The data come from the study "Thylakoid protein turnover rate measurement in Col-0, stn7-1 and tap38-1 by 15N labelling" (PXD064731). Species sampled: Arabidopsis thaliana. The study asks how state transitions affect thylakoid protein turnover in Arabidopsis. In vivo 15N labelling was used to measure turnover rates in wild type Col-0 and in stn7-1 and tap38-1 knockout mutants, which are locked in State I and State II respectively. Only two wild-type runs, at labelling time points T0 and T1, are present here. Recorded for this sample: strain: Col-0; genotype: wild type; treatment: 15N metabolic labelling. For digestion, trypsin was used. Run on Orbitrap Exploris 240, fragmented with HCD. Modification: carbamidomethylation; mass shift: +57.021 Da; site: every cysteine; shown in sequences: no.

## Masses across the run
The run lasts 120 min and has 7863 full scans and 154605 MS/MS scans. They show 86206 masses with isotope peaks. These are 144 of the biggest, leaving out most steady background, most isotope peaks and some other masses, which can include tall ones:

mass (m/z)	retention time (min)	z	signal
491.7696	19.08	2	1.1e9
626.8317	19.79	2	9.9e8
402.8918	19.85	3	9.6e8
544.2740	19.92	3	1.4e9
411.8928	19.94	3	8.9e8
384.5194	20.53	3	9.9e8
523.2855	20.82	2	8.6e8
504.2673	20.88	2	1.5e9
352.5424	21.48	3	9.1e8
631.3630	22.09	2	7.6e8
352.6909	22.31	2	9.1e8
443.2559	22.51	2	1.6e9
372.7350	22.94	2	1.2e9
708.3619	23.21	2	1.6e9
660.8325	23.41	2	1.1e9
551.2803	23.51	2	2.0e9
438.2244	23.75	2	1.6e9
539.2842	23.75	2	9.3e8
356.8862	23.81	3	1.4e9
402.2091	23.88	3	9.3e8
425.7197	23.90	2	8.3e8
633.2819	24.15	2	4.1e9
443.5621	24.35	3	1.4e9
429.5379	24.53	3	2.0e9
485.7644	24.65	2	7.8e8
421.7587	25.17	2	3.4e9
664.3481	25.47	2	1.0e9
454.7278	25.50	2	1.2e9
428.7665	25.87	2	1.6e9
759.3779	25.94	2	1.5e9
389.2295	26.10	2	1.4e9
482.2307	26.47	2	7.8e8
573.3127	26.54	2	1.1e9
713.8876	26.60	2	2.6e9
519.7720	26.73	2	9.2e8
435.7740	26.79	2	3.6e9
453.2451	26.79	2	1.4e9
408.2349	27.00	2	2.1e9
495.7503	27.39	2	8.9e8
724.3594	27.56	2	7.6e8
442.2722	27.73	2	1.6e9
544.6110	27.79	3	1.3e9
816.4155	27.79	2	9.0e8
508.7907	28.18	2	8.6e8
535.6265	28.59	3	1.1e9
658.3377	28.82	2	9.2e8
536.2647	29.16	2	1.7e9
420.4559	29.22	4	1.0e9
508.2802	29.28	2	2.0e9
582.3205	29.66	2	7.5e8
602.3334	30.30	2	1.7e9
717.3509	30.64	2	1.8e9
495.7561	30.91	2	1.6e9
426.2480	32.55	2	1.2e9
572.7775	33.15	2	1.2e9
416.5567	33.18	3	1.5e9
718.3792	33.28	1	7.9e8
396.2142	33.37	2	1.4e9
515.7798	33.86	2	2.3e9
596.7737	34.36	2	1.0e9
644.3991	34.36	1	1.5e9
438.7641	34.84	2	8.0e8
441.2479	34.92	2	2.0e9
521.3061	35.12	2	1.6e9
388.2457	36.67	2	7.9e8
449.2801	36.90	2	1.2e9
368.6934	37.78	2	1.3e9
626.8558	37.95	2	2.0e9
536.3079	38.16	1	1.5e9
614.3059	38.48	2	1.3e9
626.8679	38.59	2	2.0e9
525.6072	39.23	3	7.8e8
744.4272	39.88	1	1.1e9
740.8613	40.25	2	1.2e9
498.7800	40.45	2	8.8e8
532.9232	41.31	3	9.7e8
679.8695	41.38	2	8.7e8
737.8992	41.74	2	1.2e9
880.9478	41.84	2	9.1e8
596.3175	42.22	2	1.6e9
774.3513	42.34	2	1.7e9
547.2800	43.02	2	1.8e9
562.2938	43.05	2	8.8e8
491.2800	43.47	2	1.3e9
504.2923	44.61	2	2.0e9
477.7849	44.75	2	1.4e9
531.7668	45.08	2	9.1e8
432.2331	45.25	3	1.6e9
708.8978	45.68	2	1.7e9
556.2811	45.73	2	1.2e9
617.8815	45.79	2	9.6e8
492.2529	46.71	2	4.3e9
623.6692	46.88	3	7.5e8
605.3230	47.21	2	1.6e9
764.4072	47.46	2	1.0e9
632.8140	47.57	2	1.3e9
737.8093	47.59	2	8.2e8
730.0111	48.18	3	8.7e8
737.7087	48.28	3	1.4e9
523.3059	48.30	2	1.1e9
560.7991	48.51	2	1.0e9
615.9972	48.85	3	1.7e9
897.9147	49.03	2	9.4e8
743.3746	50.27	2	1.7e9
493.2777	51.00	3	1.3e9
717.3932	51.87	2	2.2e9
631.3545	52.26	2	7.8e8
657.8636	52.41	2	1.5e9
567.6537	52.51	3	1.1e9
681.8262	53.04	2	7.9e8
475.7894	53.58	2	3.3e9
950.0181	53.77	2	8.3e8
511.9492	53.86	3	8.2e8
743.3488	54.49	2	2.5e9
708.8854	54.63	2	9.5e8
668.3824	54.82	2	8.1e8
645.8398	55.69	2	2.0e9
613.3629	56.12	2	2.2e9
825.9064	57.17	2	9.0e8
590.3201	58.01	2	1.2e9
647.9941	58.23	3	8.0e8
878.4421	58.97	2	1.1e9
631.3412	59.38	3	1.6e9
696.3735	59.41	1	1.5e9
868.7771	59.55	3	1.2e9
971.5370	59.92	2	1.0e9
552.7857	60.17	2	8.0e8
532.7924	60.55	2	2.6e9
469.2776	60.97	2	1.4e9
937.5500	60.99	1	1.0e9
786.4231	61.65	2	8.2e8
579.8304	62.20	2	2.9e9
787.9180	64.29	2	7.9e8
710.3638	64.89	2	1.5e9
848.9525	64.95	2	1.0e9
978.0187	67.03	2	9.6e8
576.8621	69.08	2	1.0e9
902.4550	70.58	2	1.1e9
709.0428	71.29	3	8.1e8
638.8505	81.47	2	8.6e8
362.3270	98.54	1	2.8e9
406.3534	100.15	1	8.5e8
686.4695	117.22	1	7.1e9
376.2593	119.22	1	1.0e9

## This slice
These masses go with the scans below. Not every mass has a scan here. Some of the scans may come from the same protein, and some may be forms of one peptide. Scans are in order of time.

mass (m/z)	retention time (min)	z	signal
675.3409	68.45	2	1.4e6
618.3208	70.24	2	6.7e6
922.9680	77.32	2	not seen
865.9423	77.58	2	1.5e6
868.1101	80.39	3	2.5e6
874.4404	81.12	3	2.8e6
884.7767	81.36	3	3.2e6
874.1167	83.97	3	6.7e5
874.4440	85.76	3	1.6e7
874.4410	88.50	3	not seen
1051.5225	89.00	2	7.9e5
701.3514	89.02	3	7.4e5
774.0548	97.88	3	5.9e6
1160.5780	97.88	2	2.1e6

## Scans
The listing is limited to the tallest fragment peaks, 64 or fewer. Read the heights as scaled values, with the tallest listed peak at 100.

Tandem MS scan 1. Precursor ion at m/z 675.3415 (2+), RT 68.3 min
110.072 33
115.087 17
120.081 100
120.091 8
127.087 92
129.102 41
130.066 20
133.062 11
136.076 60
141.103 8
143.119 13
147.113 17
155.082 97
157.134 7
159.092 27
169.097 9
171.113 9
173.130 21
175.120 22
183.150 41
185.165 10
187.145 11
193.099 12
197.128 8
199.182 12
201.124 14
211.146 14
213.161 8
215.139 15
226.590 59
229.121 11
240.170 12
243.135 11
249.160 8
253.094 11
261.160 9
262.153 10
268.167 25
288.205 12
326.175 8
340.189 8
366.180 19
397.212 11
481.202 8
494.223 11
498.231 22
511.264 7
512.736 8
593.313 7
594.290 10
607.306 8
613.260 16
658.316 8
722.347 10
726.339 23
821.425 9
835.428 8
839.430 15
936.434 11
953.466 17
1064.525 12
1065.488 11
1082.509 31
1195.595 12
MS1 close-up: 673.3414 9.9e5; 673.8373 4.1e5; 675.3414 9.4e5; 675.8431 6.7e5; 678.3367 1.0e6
Assigned peaks: immonium H (110.072) | a2 (127.087) | y1 (133.062) | b2 (155.082) | a3 (240.170) | b3 (268.167) | internal PLE (340.189) | internal LDH (366.180) | b4 (397.212) | y4-NH3 (481.202) | b5-NH3 (494.223) | y4 (498.231) | b6-NH3 (607.306) | y5 (613.260) | y6 (726.339) | y7-H2O (821.425) | b8-NH3 (835.428) | y7 (839.430) | y8-NH3 (936.434) | y8 (953.466) | y9-NH3 (1065.488) | y9 (1082.509) | y10 (1195.595)
Peptide call: GPLENLLDHLDN (very strong, 99%)

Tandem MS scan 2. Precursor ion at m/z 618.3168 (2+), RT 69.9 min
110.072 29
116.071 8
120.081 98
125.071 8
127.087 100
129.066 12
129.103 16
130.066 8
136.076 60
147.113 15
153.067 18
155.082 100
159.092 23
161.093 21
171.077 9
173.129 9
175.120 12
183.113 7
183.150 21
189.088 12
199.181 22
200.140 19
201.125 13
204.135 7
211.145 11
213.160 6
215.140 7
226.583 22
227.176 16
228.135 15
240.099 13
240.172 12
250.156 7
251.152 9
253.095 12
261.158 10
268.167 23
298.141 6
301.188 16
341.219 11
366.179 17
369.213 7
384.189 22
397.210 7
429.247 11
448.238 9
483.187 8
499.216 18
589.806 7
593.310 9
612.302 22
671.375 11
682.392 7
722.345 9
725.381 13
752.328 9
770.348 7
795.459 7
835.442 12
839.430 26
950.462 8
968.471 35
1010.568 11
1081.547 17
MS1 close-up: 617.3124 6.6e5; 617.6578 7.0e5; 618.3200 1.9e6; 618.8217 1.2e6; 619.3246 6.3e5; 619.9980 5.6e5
Compared with scan 1, this peptide measures about 114.05 Da lighter. Recurring here: that scan's b2, b3 and b4. Shifted by that mass: that scan's y4 to 384.189 (y3 here), y5 to 499.216 (y4 here), y6 to 612.302 (y5 here), y7 to 725.381 (y6 here), y8 to 839.430 (y7 here).
Assigned peaks: immonium H (110.072) | a2 (127.087) | b2 (155.082) | internal PL-CO (183.150) | internal LL-CO (199.181) | internal NL-CO (200.140) | internal PL (211.145) | internal LL (227.176) | internal NL (228.135) | a3 (240.172) | b3-H2O (250.156) | internal HL (251.152) | internal DH (253.095) | b3 (268.167) | internal NLL (341.219) | y3-H2O (366.179) | a4 (369.213) | y3 (384.189) | b4 (397.210) | y4 (499.216) | y10++ (589.806) | y5 (612.302) | y6 (725.381) | y7 (839.430) | y8-H2O (950.462) | y8 (968.471) | y9 (1081.547)
Peptide call: GPLENLLDHLD (very strong, 99%)

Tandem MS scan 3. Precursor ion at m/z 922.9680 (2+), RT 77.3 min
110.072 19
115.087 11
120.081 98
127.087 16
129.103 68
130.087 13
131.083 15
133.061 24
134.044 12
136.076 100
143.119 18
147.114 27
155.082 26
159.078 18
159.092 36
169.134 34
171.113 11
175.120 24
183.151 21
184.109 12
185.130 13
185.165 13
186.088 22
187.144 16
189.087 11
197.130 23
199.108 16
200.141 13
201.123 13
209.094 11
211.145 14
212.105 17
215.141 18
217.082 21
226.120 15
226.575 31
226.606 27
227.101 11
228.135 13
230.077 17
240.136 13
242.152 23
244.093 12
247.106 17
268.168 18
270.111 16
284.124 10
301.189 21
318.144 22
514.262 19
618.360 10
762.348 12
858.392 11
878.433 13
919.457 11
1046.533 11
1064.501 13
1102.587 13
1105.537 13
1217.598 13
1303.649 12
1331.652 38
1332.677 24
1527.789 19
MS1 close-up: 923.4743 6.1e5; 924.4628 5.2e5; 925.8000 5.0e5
Compared with scan 1, the neutral mass is about 495.25 Da heavier. The peaks in common include scan 1's b2, b3 and y1.
Assigned peaks: immonium H (110.072) | a2 (127.087) | y1 (133.061) | b2 (155.082) | y2-NH3 (230.077) | y2 (247.106) | b3 (268.168) | y3 (318.144) | y5 (514.262) | b10 (1102.587) | b11 (1217.598) | b12 (1331.652) | b14 (1527.789)
Peptide call: GPLENLLDHLDNPVANN (very strong, 99%)

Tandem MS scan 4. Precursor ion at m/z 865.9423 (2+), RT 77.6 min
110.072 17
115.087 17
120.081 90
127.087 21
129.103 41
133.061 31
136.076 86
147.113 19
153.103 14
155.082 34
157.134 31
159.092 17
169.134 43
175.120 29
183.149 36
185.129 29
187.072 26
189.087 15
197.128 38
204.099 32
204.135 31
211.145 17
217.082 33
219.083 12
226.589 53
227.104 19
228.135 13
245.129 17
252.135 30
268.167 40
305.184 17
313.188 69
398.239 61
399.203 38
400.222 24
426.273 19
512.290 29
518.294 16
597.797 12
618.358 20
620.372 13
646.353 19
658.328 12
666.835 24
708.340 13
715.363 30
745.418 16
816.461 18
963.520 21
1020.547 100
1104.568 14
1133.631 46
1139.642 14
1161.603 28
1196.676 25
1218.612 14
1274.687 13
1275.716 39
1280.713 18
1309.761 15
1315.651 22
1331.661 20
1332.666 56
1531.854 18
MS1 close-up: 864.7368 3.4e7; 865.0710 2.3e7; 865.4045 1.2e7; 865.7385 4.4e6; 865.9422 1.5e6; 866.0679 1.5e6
Relative to scan 3, the neutral mass is about 114.05 Da lighter. The peaks in common include scan 3's b2, b3, b12 and y1. Moved by the same mass: scan 3's y3 to 204.099 (y2 here).
Assigned peaks: immonium H (110.072) | a2 (127.087) | y1 (133.061) | b2 (155.082) | y2-NH3 (187.072) | y2 (204.099) | b3 (268.167) | y4 (400.222) | b12 (1331.661)
Peptide call: GPLENLLDHLDNPVAN (weak, 55%)

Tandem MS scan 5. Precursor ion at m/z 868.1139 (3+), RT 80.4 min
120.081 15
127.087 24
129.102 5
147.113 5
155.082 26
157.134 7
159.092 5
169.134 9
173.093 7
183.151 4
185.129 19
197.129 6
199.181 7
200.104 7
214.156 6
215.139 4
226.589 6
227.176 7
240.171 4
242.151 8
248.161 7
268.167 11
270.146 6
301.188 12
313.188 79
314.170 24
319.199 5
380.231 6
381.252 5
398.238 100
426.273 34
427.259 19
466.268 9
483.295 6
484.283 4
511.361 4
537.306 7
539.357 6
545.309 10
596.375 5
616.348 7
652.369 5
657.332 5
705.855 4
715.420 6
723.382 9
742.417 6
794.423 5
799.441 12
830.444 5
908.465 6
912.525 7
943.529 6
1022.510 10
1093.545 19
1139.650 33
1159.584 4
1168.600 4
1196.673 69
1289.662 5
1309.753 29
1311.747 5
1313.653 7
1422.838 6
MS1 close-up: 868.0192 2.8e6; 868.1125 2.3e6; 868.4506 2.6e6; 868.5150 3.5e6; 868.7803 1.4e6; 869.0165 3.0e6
Assigned peaks: immonium F (120.081) | a2 (127.087) | y1-H2O (129.102) | y1 (147.113) | b2 (155.082) | immonium W (159.092) | a3 (240.171) | y2 (248.161) | b3 (268.167) | y3-H2O (301.188) | y3 (319.199) | y4 (466.268) | y5 (537.306) | b12++ (657.332) | b13++ (705.855) | y6 (723.382) | y7 (794.423) | y8 (908.465) | y9 (1022.510) | y10 (1093.545) | y12 (1289.662) | b12 (1313.653)
Peptide call: GPLENLLD[-18.0106]HLDNPVANNAWAFATK (weak, 40%); or GPLENLLDHLD[-18.0106]NPVANNAWAFATK (weak, 40%); or GPLE[-18.0106]NLLDHLDNPVANNAWAFATK (very weak, 10%)
Same sequence; the site is what is uncertain.

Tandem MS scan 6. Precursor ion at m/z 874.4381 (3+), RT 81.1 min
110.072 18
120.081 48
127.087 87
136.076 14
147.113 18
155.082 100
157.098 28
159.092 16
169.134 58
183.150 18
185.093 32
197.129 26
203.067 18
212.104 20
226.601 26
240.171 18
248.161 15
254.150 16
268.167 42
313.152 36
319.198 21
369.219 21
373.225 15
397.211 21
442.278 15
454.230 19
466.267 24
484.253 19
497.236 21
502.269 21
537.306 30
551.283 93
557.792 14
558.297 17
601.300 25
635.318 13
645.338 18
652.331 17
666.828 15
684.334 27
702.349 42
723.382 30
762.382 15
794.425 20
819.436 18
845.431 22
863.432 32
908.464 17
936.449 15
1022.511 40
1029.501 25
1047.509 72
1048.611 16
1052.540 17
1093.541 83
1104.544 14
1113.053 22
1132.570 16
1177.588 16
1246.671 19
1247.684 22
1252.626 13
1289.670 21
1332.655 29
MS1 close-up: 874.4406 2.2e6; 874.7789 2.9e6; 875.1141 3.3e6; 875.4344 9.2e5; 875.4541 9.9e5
Against scan 1, this peptide measures about 1271.62 Da heavier. The peaks in common include that scan's b2, b3 and b4.
Assigned peaks: immonium H (110.072) | immonium F (120.081) | a2 (127.087) | y1 (147.113) | b2 (155.082) | immonium W (159.092) | internal PV-CO (169.134) | internal PV (197.129) | a3 (240.171) | y2 (248.161) | b3 (268.167) | y3 (319.198) | b4 (397.211) | internal PLEN (454.230) | y4 (466.267) | y5 (537.306) | y12++ (645.338) | b12++ (666.828) | y6 (723.382) | y7 (794.425) | y8 (908.464) | y9 (1022.511) | y19-NH3++ (1047.509) | y10 (1093.541) | y20-NH3++ (1104.544) | y20++ (1113.053) | y21++ (1177.588) | y12 (1289.670) | b12 (1332.655)
Peptide call: GPLENLLDHLDN[+0.9840]PVANNAWAFATK (weak, 50%); or GPLEN[+0.9840]LLDHLDNPVANNAWAFATK (weak, 45%)
Same sequence; the site is what is uncertain.

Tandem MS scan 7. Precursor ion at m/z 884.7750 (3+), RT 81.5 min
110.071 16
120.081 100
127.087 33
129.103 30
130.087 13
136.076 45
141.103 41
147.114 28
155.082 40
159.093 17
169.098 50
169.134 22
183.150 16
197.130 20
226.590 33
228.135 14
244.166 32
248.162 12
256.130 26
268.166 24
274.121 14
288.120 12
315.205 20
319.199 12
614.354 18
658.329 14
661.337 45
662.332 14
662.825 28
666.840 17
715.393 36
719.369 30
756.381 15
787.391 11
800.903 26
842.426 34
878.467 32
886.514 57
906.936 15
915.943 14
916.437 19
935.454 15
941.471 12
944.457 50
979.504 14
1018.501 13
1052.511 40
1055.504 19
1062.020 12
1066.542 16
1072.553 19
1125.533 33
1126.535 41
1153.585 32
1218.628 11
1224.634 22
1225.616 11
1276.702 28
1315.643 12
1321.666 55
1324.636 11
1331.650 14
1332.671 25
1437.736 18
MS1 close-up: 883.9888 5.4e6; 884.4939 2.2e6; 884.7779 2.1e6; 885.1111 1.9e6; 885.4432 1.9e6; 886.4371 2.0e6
Assigned peaks: immonium H (110.071) | immonium F (120.081) | a2 (127.087) | y1-H2O (129.103) | y1-NH3 (130.087) | y1 (147.114) | b2 (155.082) | immonium W (159.093) | y2 (248.162) | b3 (268.166) | y3 (319.199) | y12++ (661.337) | y10 (1125.533) | y10 isotope (1126.535) | y12 (1321.666) | b12 (1331.650)
Peptide call: GPLENLLDHLDNPVANNAW[+31.9898]AFATK (very weak, 35%)

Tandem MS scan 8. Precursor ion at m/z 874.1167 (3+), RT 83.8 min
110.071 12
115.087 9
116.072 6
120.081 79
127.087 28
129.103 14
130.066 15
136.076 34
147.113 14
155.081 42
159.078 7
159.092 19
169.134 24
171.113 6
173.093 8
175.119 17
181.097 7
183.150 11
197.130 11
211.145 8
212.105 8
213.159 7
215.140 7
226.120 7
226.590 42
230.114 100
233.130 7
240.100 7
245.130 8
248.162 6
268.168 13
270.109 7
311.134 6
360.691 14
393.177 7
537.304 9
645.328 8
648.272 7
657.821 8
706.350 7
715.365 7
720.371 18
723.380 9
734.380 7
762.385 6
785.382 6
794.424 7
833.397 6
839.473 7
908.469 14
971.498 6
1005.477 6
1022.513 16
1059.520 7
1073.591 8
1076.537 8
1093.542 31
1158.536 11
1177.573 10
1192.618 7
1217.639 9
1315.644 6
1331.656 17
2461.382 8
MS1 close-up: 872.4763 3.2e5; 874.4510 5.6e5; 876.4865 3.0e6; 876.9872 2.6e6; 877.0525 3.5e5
Relative to scan 3, the neutral mass is about 775.41 Da heavier. The peaks in common include scan 3's b2, b3 and b12. Shifted by that mass: that scan's y1 to 908.469 (y8 here), y2 to 1022.513 (y9 here), y3 to 1093.542 (y10 here).
Assigned peaks: immonium H (110.071) | y2-NH3++ (116.072) | immonium F (120.081) | a2 (127.087) | y1-H2O (129.103) | y1 (147.113) | b2 (155.081) | immonium W (159.092) | internal PV-CO (169.134) | internal VA (171.113) | internal AT (173.093) | internal PL-CO (183.150) | internal PV (197.130) | internal PL (211.145) | internal NP (212.105) | y2 (248.162) | b3 (268.168) | y5 (537.304) | y12++ (645.328) | b12-NH3++ (657.821) | y6-NH3 (706.350) | y6 (723.380) | y7 (794.424) | y8 (908.469) | b9-H2O (971.498) | y9-NH3 (1005.477) | y9 (1022.513) | y10-NH3 (1076.537) | y10 (1093.542) | y11 (1192.618) | b11 (1217.639) | b12 (1331.656)
Peptide call: GPLENLLDHLDNPVANNAWAFATK (very strong, 99%)

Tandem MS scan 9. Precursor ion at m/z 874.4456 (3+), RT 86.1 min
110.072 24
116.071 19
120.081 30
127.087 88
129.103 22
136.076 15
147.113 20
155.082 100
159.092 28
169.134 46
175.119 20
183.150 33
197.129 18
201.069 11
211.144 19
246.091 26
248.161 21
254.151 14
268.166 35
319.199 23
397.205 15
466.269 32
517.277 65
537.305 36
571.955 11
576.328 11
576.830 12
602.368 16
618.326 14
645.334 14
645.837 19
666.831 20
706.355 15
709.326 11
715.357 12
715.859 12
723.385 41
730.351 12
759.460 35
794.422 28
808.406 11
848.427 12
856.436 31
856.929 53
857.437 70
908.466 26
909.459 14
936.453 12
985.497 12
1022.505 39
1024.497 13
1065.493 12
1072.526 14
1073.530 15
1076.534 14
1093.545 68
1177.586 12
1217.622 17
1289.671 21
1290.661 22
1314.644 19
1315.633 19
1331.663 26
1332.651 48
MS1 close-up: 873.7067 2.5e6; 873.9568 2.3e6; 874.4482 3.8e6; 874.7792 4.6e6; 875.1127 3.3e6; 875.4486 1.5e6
Compared with scan 8, the neutral mass is about 0.99 Da heavier. Recurring here: scan 8's y2, y5, y6, y7, y8, y9, y10 and y12++. Shifted by that mass: scan 8's b12 to 1332.651.
Assigned peaks: immonium H (110.072) | y2-NH3++ (116.071) | immonium F (120.081) | a2 (127.087) | y1-H2O (129.103) | y1 (147.113) | b2 (155.082) | immonium W (159.092) | internal PV-CO (169.134) | internal PL-CO (183.150) | internal PV (197.129) | internal PL (211.144) | y2 (248.161) | b3 (268.166) | y3 (319.199) | b4 (397.205) | y4 (466.269) | y5 (537.305) | y12++ (645.334) | y12++ isotope (645.837) | b12++ (666.831) | y6-NH3 (706.355) | b13++ (715.357) | b13++ isotope (715.859) | y6 (723.385) | y7 (794.422) | b16-H2O++ (848.427) | b16++ (857.437) | y8 (908.466) | y9 (1022.505) | y10 (1093.545) | y21++ (1177.586) | b11 (1217.622) | y12 (1289.671) | b12-H2O (1314.644) | b12-NH3 (1315.633) | b12 (1332.651)
Peptide call: GPLENLLDHLDN[+0.9840]PVANNAWAFATK (strong, 85%); or GPLEN[+0.9840]LLDHLDNPVANNAWAFATK (very weak, 10%)
Same sequence; the site is what is uncertain.

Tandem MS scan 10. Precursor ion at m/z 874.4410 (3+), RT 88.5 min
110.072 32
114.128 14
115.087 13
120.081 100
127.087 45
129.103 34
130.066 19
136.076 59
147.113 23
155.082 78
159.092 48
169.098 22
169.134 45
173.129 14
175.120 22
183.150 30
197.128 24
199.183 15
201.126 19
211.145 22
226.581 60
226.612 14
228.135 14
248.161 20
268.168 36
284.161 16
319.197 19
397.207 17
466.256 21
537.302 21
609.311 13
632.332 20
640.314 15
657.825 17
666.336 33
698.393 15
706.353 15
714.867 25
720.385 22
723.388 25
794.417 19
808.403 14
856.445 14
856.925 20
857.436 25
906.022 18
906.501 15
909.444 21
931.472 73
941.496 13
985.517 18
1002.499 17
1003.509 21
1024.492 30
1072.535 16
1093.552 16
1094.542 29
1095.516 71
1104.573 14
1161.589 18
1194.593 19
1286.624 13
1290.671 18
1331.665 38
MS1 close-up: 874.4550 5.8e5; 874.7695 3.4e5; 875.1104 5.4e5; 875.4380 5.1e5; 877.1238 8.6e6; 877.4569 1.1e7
Same precursor as scan 9, but 2 min later. A modification may sit on another residue here, which would move the fragments between the two sites. The peaks in common include that scan's b3, b4, y1, y2, y3, y5, y6 and y7.
Assigned peaks: immonium H (110.072) | immonium F (120.081) | a2 (127.087) | y1-H2O (129.103) | y1 (147.113) | b2 (155.082) | immonium W (159.092) | internal PV-CO (169.134) | internal PL-CO (183.150) | internal PV (197.128) | internal PL (211.145) | internal NL (228.135) | y2 (248.161) | b3 (268.168) | y3 (319.197) | b4 (397.207) | y5 (537.302) | b11++ (609.311) | b12-NH3++ (657.825) | b12++ (666.336) | y6-NH3 (706.353) | b13++ (714.867) | b7-NH3 (720.385) | y6 (723.388) | y7 (794.417) | y15-NH3++ (808.403) | b16++ (856.925) | y8 (909.444) | y10 (1094.542) | y12 (1290.671) | b12 (1331.665)
Peptide call: GPLENLLDHLDNPVANN[+0.9840]AWAFATK (strong, 90%)

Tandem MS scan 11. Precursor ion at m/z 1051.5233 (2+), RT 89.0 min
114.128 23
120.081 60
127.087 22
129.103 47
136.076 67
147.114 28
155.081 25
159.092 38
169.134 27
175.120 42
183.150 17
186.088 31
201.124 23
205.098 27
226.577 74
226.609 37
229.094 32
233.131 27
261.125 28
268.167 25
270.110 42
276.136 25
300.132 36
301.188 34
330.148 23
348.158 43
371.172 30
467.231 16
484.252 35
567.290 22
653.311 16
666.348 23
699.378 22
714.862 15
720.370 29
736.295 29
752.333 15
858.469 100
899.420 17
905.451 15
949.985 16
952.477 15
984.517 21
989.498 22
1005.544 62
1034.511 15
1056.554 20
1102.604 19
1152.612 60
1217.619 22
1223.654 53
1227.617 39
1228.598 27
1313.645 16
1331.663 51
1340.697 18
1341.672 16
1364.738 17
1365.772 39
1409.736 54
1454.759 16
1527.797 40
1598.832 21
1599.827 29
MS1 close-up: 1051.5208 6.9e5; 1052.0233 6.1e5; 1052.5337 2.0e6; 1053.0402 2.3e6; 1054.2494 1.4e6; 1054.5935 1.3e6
Compared with scan 3, this peptide measures about 257.11 Da heavier. The peaks in common include scan 3's b2, b3, b10, b11, b12 and b14.
Assigned peaks: a2 (127.087) | b2 (155.081) | immonium W (159.092) | y1 (205.098) | b3 (268.167) | y2 (276.136) | b13++ (714.862) | b17-NH3++ (905.451) | b9 (989.498) | b10 (1102.604) | b11 (1217.619) | b12-H2O (1313.645) | b12 (1331.663) | b14 (1527.797) | b15 (1598.832) | b15 isotope (1599.827)
Peptide call: GPLENLLDHLDNPVANNAW (very strong, 99%)

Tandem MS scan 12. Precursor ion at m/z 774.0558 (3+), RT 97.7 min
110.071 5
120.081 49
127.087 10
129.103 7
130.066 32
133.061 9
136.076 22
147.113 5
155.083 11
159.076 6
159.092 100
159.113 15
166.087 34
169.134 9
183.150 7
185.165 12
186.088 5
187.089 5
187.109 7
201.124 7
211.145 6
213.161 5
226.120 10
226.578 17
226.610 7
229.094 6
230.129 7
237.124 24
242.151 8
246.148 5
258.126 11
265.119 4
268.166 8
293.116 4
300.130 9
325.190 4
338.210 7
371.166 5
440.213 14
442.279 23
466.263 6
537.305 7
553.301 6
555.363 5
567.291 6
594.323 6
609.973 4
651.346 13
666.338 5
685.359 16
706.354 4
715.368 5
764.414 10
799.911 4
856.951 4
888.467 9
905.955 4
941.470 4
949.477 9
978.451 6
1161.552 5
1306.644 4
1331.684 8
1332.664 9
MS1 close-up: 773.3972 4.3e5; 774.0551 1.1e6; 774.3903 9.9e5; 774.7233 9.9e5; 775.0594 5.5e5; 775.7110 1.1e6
Against scan 8, this peptide measures about 300.18 Da lighter. Shared peaks include scan 8's b2 and b3. Shifted by that mass: that scan's y5 to 237.124 (y2 here).
Assigned peaks: immonium H (110.071) | immonium F (120.081) | a2 (127.087) | b2 (155.083) | immonium W (159.092) | y1 (166.087) | y2 (237.124) | b3 (268.166) | internal ANN (300.130) | internal ANNA (371.166) | internal LDNP (440.213) | internal PVANNA (567.291) | b12++ (666.338) | b13-NH3++ (706.354) | b15++ (799.911) | b18++ (949.477)
Peptide call: GPLENLLDHLDNPVANNAWAF (strong, 85%)

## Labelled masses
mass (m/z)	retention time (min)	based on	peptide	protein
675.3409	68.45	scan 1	GPLENLLDHLDN	LHCB3
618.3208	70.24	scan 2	GPLENLLDHLD	LHCB3
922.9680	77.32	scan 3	GPLENLLDHLDNPVANN	LHCB3
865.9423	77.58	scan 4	GPLENLLDHLDNPVAN (uncertain)	LHCB3, if the peptide is right
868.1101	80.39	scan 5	GPLENLLD[-18.0106]HLDNPVANNAWAFATK (site uncertain)	LHCB3
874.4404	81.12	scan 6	GPLENLLDHLDN[+0.9840]PVANNAWAFATK (site uncertain)	LHCB3
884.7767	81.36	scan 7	GPLENLLDHLDNPVANNAW[+31.9898]AFATK (only a guess)	LHCB3, if the peptide is right
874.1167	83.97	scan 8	GPLENLLDHLDNPVANNAWAFATK	LHCB3
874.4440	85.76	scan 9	GPLENLLDHLDN[+0.9840]PVANNAWAFATK (site uncertain)	LHCB3
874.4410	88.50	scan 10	GPLENLLDHLDNPVANN[+0.9840]AWAFATK	LHCB3
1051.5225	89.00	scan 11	GPLENLLDHLDNPVANNAW	LHCB3
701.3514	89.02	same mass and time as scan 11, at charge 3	GPLENLLDHLDNPVANNAW	LHCB3
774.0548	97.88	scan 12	GPLENLLDHLDNPVANNAWAF	LHCB3
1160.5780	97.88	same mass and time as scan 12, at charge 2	GPLENLLDHLDNPVANNAWAF	LHCB3

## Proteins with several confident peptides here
- Scans 1, 2, 3, 5, 6, 8, 9, 10, 11 and 12: 6 peptides of Chlorophyll a-b binding protein 3, chloroplastic (LHCB3, Q9S7M0). These scans cover residues 237-260 of its 265 residues. Scans 4 and 7 may belong here too.